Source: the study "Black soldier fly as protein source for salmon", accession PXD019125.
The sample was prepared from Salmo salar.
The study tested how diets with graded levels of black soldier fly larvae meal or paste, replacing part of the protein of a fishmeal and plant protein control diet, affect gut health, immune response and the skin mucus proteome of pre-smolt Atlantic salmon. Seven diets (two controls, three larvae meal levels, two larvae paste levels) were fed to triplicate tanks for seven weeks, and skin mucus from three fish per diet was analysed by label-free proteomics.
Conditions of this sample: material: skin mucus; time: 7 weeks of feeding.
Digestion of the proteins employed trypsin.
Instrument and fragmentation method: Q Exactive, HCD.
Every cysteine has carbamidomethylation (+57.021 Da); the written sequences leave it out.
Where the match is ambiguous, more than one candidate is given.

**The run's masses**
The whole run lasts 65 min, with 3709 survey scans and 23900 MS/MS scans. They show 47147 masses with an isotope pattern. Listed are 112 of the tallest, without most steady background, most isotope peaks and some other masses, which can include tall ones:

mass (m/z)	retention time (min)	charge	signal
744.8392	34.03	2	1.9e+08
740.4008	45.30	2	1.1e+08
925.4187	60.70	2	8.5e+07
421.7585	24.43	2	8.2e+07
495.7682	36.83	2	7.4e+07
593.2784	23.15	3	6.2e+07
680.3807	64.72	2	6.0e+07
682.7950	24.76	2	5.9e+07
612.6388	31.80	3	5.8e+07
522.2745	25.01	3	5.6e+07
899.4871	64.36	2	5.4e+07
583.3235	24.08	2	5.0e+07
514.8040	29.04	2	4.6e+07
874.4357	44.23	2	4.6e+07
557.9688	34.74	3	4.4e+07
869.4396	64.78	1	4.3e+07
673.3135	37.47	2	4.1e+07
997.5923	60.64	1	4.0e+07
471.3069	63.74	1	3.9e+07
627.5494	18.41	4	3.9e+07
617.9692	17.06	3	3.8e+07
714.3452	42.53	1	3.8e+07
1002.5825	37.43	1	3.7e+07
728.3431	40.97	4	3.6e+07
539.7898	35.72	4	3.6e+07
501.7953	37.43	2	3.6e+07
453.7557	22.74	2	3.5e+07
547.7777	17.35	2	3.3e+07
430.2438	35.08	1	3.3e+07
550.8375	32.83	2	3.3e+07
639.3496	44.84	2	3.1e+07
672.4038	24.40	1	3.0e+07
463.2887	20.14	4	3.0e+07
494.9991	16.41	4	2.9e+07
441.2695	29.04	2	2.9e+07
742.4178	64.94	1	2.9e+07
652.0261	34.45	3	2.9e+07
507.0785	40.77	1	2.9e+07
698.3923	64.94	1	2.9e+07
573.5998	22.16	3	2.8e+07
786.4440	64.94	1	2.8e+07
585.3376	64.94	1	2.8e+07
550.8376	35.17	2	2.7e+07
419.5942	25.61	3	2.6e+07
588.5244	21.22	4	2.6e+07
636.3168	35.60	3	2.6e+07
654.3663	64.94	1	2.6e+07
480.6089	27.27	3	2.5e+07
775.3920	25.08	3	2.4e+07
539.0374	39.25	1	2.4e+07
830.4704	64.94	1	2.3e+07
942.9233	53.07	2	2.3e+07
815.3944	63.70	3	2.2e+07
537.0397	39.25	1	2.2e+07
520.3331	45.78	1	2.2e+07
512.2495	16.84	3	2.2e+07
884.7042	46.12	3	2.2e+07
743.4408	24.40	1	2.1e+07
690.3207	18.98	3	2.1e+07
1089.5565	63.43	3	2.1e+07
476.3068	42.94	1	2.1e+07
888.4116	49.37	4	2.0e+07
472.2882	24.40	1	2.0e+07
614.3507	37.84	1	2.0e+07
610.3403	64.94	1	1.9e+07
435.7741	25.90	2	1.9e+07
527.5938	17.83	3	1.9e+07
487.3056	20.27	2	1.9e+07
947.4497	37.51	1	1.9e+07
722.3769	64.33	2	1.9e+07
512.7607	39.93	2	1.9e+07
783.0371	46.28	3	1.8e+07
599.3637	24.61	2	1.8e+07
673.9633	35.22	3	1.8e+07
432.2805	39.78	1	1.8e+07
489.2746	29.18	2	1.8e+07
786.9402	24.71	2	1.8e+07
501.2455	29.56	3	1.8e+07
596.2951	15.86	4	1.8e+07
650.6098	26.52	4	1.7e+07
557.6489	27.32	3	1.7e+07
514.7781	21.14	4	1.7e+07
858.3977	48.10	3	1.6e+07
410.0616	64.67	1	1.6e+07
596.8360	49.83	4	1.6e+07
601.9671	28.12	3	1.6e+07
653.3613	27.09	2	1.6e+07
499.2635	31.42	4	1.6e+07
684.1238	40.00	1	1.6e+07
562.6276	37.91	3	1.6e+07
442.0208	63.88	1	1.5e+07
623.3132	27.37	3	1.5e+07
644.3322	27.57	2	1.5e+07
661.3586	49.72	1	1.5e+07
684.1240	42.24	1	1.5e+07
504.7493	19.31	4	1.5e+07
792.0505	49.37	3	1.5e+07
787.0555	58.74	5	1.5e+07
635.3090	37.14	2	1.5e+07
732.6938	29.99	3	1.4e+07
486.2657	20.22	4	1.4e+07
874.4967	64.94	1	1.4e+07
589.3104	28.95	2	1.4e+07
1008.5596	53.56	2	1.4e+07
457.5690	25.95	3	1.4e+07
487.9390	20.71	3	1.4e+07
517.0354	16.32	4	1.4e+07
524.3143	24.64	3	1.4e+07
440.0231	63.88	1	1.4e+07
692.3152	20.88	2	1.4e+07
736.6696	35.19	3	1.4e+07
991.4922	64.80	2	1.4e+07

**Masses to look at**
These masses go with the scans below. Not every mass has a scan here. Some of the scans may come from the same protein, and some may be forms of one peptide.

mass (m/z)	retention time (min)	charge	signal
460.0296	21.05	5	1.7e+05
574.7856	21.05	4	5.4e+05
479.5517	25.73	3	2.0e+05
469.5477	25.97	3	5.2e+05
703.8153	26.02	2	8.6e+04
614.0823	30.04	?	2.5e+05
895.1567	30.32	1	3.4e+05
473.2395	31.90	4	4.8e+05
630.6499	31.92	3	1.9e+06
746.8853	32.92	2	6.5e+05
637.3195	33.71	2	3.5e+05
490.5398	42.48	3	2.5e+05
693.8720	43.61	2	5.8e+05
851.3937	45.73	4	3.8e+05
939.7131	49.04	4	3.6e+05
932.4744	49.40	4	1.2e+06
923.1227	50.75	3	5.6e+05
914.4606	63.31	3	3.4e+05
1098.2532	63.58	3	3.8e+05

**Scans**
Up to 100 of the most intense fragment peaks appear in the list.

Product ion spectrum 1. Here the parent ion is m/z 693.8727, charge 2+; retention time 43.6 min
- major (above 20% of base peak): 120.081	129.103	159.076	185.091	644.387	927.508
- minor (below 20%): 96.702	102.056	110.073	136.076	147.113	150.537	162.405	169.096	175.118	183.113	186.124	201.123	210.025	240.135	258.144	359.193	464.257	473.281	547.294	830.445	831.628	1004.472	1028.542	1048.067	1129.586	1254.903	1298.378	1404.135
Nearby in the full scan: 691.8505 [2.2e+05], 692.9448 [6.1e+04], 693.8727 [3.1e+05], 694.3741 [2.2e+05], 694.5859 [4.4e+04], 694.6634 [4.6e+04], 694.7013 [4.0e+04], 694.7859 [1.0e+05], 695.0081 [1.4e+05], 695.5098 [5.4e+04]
Putative peptide: TGVTTPADWAVLR
Match probability: 99%
From: TRPM8 channel-associated factor homolog (LOC106580827, A0A1S3NQR7)
Labelled peaks:
- 927.508: y_8
- 644.387: y_5
- 159.076: b_2
- 258.144: b_3
- 175.118: y_1
- 1129.586: y_10
- 1028.542: y_9
- 830.445: y_7
- 201.123: int VT
- 464.257: y_8 2+
- 183.113: int VT-H2O
- 359.193: b_4
- 240.135: b_3-H2O
- 169.096: int PA

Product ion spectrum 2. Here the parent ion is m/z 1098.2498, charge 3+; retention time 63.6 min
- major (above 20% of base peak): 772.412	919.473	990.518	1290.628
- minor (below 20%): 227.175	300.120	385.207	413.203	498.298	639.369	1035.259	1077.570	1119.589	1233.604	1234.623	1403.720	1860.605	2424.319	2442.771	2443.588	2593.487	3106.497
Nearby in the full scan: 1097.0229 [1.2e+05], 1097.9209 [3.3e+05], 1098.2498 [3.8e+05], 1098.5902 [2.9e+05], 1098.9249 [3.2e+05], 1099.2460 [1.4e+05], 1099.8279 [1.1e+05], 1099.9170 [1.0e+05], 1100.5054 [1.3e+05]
Putative peptide: GVKELDLN[+0.9840]GPNIPSDLILIGDQAFPLAMNAR
Match probability: 40%
Not ruled out: GVKELDLNGPNIPSDLILIGDQAFPLAMNAR picked at isotope +1 (15%)
A deamidated peptide is hard to tell from a heavier isotope of the unmodified one.
From: TRPM8 channel-associated factor homolog (LOC106580827, A0A1S3NQR7), if the peptide is right
Labelled peaks for the leading candidate:
- 1290.628: y_12
- 772.412: y_7
- 919.473: y_8
- 990.518: y_9
- 1233.604: y_11
- 1234.623: b_12-NH3
- 1403.720: y_13
- 300.120: int PSD
- 413.203: int IPSD
- 639.369: int PSDLIL
- 227.175: int LI

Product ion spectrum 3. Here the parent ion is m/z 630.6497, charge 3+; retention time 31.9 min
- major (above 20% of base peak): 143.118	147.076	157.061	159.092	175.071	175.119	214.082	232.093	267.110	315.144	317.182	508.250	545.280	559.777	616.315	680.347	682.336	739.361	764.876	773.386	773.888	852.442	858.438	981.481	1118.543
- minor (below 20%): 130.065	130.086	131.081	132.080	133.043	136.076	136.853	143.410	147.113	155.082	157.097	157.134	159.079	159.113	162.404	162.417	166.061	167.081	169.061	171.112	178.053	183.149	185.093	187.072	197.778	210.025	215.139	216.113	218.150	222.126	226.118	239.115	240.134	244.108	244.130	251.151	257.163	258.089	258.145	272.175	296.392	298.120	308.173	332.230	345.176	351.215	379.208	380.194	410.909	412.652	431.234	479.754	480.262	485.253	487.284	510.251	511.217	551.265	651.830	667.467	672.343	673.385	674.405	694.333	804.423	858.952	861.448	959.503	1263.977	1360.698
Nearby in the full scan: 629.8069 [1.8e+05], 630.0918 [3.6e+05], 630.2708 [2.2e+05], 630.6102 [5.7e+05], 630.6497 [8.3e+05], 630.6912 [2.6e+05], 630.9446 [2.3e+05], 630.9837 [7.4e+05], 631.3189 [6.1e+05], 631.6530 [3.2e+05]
Putative peptide: SSGLWGAIHELGHNQQR
Match probability: 99%
From: TRPM8 channel-associated factor homolog (LOC106580827, A0A1S3NQR7)
Labelled peaks:
- 214.082: b_3-H2O
- 739.361: y_6
- 981.481: y_8
- 852.442: y_7
- 680.347: y_12 2+
- 559.777: y_9 2+
- 232.093: b_3
- 773.888: y_13 2+ isotope
- 773.386: y_13 2+
- 1118.543: y_9
- 159.092: W immonium
- 317.182: a_4
- 764.876: y_13-NH3 2+
- 616.315: y_10 2+
- 315.144: int WGA
- 157.061: b_2-H2O
- 682.336: y_5
- 545.280: y_4
- 147.076: a_2
- 143.118: int GL-CO
- 175.119: y_1
- 858.438: y_15 2+
- 175.071: b_2
- 267.110: int HE
- 258.145: int SGL
- 345.176: b_4
- 244.108: int WG
- 379.208: int GAIH
- 431.234: y_3
- 380.194: int IHE
- 240.134: int SGL-H2O
- 251.151: int IH
- 551.265: y_9-NH3 2+
- 651.830: y_11 2+
- 308.173: int LGH
- 239.115: int HE-CO
- 216.113: int WG-CO
- 171.112: int GL

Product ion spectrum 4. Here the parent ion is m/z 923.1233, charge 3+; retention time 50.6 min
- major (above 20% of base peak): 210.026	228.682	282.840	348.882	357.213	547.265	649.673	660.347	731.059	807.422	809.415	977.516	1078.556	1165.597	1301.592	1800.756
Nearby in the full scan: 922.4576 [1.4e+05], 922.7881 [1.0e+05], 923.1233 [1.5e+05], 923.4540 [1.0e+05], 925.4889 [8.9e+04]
Putative peptide: VRINCNTAGGEEWLSTGLFLSPGMR picked at isotope +2
Match probability: 90%
From: TRPM8 channel-associated factor homolog (LOC106580827, A0A1S3NQR7)
Labelled peaks:
- 1301.592: b_12
- 1165.597: y_11
- 977.516: y_9
- 547.265: y_5
- 1078.556: y_10
- 807.422: y_7
- 660.347: y_6

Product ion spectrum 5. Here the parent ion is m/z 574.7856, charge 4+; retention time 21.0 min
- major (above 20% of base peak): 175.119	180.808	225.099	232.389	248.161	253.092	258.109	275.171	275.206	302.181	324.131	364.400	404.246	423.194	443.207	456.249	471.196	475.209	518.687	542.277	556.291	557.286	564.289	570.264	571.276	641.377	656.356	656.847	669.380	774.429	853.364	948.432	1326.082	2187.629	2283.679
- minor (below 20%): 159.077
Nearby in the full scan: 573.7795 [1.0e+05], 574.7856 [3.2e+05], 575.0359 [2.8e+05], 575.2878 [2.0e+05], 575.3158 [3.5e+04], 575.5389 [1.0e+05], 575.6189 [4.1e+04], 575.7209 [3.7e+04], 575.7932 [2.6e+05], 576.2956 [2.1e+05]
Putative peptide: FADHVTQGEALTDHEEAGLKK
Match probability: 90%
From: TRPM8 channel-associated factor homolog (LOC106580827, A0A1S3NQR7)
Labelled peaks:
- 471.196: b_4
- 570.264: b_5
- 456.249: y_8 2+
- 564.289: y_10 2+
- 324.131: int ADH
- 774.429: y_7
- 275.206: y_2
- 423.194: int ADHV
- 258.109: int GEA

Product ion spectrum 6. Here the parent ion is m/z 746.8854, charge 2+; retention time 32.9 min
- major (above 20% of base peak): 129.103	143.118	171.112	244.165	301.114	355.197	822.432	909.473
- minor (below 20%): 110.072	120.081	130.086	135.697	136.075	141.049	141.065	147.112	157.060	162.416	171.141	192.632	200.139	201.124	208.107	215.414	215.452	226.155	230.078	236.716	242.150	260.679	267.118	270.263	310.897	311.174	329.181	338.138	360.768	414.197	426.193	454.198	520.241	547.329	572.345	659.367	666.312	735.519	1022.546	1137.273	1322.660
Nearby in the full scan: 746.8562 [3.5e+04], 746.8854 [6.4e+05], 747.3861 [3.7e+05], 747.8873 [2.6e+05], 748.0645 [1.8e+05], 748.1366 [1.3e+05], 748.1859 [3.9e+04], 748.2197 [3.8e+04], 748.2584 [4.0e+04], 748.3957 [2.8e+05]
Putative peptide: AVADNLSYSSLQPK
Match probability: 99%
From: TRPM8 channel-associated factor homolog (LOC106580827, A0A1S3NQR7)
Labelled peaks:
- 143.118: a_2
- 171.112: b_2
- 244.165: y_2
- 909.473: y_8
- 129.103: y_1-H2O
- 822.432: y_7
- 355.197: y_3-NH3
- 301.114: int ADN
- 659.367: y_6
- 454.198: b_5-NH3
- 242.150: b_3
- 147.112: y_1
- 136.075: Y immonium
- 230.078: int DN
- 572.345: y_5
- 226.155: y_2-H2O
- 414.197: int ADNL
- 1322.660: y_12
- 201.124: int LS
- 329.181: int SLQ
- 1022.546: y_9
- 130.086: y_1-NH3

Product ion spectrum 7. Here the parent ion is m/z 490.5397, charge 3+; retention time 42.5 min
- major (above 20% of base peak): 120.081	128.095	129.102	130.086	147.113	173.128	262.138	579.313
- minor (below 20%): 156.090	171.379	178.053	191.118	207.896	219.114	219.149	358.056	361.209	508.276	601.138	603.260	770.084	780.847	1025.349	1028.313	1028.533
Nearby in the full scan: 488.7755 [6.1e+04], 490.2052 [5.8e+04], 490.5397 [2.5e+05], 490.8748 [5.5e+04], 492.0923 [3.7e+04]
Putative peptide: no reliable match

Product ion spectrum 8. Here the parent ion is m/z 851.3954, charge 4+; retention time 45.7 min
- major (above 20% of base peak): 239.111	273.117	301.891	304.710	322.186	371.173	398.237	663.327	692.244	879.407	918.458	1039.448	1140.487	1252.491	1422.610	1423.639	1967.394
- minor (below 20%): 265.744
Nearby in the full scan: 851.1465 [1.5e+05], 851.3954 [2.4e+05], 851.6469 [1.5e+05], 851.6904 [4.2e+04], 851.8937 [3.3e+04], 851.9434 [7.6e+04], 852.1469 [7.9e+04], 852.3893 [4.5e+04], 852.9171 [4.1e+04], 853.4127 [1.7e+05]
Putative peptide: MGLSLMGNTLDAGCYKAPVPGQTCSEGFHFR picked at isotope +1
Match probability: 60%
From: a variant or close relative of TRPM8 channel-associated factor homolog (LOC106580827, A0A1S3NQR7), if the peptide is right
Labelled peaks:
- 1422.610: y_12
- 879.407: y_7
- 371.173: b_4-H2O
- 1140.487: y_9
- 322.186: y_2
- 1039.448: y_8
- 663.327: y_5
- 273.117: int GNT

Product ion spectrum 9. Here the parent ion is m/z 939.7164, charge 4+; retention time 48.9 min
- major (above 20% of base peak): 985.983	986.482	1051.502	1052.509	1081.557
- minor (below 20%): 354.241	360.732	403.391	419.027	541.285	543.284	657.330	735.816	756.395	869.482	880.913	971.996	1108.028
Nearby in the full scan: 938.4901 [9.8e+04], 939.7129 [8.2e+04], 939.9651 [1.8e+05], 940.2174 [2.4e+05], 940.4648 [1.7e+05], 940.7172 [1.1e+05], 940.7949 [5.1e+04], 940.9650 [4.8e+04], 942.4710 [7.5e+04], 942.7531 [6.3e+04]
Putative peptide: FVADVQISHGFMHAGYPIMIQSSSAPDLVNPEAAR
Match probability: 90%
From: a variant or close relative of TRPM8 channel-associated factor homolog (LOC106580827, A0A1S3NQR7)
Labelled peaks:
- 1081.557: y_10
- 986.482: b_18 2+ isotope
- 1051.502: b_19 2+
- 985.983: b_18 2+
- 657.330: y_6
- 541.285: y_10 2+
- 543.284: y_5
- 1108.028: b_20 2+
- 880.913: b_16 2+
- 756.395: y_7
- 869.482: y_8

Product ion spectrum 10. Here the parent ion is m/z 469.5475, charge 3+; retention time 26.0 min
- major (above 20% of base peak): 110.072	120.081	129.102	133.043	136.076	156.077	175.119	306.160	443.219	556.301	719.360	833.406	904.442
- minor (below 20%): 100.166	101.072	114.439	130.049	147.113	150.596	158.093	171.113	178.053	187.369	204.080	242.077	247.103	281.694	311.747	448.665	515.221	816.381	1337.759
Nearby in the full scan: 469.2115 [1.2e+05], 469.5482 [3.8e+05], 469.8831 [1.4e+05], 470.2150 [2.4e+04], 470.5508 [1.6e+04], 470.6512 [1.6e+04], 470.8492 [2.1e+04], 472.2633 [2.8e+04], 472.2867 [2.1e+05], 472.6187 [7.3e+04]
Putative peptide: LGGDCANYLHMR
Match probability: 99%
From: TRPM8 channel-associated factor homolog (LOC106580827, A0A1S3NQR7)
Labelled peaks:
- 133.043: C(cam) immonium
- 136.076: Y immonium
- 833.406: y_6
- 443.219: y_3
- 175.119: y_1
- 556.301: y_4
- 719.360: y_5
- 110.072: H immonium
- 904.442: y_7
- 306.160: y_2
- 158.093: y_1-NH3
- 816.381: y_6-NH3
- 171.113: b_2

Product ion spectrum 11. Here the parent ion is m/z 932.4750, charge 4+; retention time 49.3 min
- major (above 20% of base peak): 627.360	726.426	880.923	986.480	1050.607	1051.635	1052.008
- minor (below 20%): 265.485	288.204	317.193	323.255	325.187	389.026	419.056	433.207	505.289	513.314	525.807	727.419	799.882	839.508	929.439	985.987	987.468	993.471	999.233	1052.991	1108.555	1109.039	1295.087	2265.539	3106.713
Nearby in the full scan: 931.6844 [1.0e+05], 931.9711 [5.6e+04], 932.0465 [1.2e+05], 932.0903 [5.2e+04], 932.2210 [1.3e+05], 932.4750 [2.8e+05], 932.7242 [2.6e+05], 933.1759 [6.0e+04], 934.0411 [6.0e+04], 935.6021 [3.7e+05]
Putative peptide: FVADVQISHGFMHAGYPIMIQSSSAPNLVNPVAAR picked at isotope +2
Match probability: 90%
From: TRPM8 channel-associated factor homolog (LOC106580827, A0A1S3NQR7)
Labelled peaks:
- 1050.607: y_10
- 627.360: y_6
- 880.923: b_16 2+
- 986.480: b_18 2+ isotope
- 726.426: y_7
- 985.987: b_18 2+
- 513.314: y_5
- 325.187: int PNL
- 525.807: y_10 2+
- 929.439: b_17 2+
- 839.508: y_8
- 317.193: y_3
- 433.207: b_4

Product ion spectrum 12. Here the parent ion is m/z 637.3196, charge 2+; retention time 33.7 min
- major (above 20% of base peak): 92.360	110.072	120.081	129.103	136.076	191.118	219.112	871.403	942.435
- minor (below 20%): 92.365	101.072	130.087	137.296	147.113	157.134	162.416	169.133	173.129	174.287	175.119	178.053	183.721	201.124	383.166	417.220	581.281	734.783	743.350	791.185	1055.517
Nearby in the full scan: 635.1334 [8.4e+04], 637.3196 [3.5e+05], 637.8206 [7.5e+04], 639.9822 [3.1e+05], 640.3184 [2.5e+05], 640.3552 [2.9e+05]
Putative peptide: AFLAGAYYGQGR
Match probability: 99%
From: TRPM8 channel-associated factor homolog (LOC106580827, A0A1S3NQR7)
Labelled peaks:
- 120.081: F immonium
- 191.118: a_2
- 219.112: b_2
- 136.076: Y immonium
- 871.403: y_8
- 942.435: y_9
- 743.350: y_6
- 101.072: Q immonium
- 175.119: y_1
- 417.220: y_4
- 1055.517: y_10

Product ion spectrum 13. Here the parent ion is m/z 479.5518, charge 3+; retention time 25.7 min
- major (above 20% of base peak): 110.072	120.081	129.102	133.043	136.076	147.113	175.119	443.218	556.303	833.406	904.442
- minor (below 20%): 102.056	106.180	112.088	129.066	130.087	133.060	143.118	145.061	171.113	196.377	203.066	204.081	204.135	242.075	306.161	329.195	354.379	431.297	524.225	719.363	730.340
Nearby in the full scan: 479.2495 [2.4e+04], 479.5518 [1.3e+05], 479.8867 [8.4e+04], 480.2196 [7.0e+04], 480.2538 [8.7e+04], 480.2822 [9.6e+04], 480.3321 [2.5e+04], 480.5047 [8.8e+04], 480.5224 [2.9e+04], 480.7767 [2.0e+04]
Putative peptide: LGSDCANYLHMR
Match probability: 99%
From: a variant or close relative of TRPM8 channel-associated factor homolog (LOC106580827, A0A1S3NQR7)
Labelled peaks:
- 110.072: H immonium
- 443.218: y_3
- 175.119: y_1
- 136.076: Y immonium
- 133.043: C(cam) immonium
- 904.442: y_7
- 556.303: y_4
- 833.406: y_6
- 306.161: y_2
- 719.363: y_5
- 171.113: b_2
- 143.118: a_2
- 524.225: y_8-NH3 2+
- 203.066: int SD
- 145.061: int GS
- 112.088: R-NH3 immonium

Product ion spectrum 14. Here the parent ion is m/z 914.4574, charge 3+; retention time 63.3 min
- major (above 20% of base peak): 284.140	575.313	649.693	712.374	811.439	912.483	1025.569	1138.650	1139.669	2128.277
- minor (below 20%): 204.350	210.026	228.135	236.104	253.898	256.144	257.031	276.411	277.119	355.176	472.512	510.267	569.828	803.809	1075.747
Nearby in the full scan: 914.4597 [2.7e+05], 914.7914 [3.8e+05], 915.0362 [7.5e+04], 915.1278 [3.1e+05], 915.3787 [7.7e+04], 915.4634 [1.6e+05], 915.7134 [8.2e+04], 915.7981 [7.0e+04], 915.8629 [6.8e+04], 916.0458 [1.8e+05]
Putative peptide: TAPSPWAEMEFENIILTVHSDVVR
Match probability: 90%
From: TRPM8 channel-associated factor homolog (LOC106580827, A0A1S3NQR7)
Labelled peaks:
- 1025.569: y_9
- 912.483: y_8
- 1138.650: y_10
- 712.374: y_6
- 284.140: int PW
- 575.313: y_5
- 811.439: y_7
- 256.144: int PW-CO
- 569.828: y_10 2+
- 355.176: int PWA
- 277.119: int EF
- 228.135: int NI

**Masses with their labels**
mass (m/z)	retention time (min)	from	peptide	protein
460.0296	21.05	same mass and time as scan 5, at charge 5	FADHVTQGEALTDHEEAGLKK	TRPM8 channel-associated factor homolog (A0A1S3NQR7)
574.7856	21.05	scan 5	FADHVTQGEALTDHEEAGLKK	TRPM8 channel-associated factor homolog (A0A1S3NQR7)
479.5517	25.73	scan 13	LGSDCANYLHMR	a variant or close relative of TRPM8 channel-associated factor homolog (A0A1S3NQR7)
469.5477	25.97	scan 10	LGGDCANYLHMR	TRPM8 channel-associated factor homolog (A0A1S3NQR7)
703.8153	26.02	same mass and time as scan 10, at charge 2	LGGDCANYLHMR	TRPM8 channel-associated factor homolog (A0A1S3NQR7)
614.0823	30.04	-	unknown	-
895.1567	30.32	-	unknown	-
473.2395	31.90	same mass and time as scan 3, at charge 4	SSGLWGAIHELGHNQQR	TRPM8 channel-associated factor homolog (A0A1S3NQR7)
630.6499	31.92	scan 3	SSGLWGAIHELGHNQQR	TRPM8 channel-associated factor homolog (A0A1S3NQR7)
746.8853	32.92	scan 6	AVADNLSYSSLQPK	TRPM8 channel-associated factor homolog (A0A1S3NQR7)
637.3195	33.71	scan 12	AFLAGAYYGQGR	TRPM8 channel-associated factor homolog (A0A1S3NQR7)
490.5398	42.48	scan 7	unknown	-
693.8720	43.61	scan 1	TGVTTPADWAVLR	TRPM8 channel-associated factor homolog (A0A1S3NQR7)
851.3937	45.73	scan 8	MGLSLMGNTLDAGCYKAPVPGQTCSEGFHFR picked at isotope +1 (uncertain)	a variant or close relative of TRPM8 channel-associated factor homolog (A0A1S3NQR7), if the peptide is right
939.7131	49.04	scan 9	FVADVQISHGFMHAGYPIMIQSSSAPDLVNPEAAR	a variant or close relative of TRPM8 channel-associated factor homolog (A0A1S3NQR7)
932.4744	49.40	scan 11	FVADVQISHGFMHAGYPIMIQSSSAPNLVNPVAAR picked at isotope +2	TRPM8 channel-associated factor homolog (A0A1S3NQR7)
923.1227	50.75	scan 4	VRINCNTAGGEEWLSTGLFLSPGMR picked at isotope +2	TRPM8 channel-associated factor homolog (A0A1S3NQR7)
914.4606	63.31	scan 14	TAPSPWAEMEFENIILTVHSDVVR	TRPM8 channel-associated factor homolog (A0A1S3NQR7)
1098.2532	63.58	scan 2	GVKELDLN[+0.9840]GPNIPSDLILIGDQAFPLAMNAR (only a guess)	TRPM8 channel-associated factor homolog (A0A1S3NQR7), if the peptide is right

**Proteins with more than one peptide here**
- Scans 1, 3, 4, 5, 6, 9, 10, 11, 12, 13 and 14: 11 peptides of TRPM8 channel-associated factor homolog (LOC106580827, A0A1S3NQR7) or of its close relatives. Scans 2 and 8 may belong here too.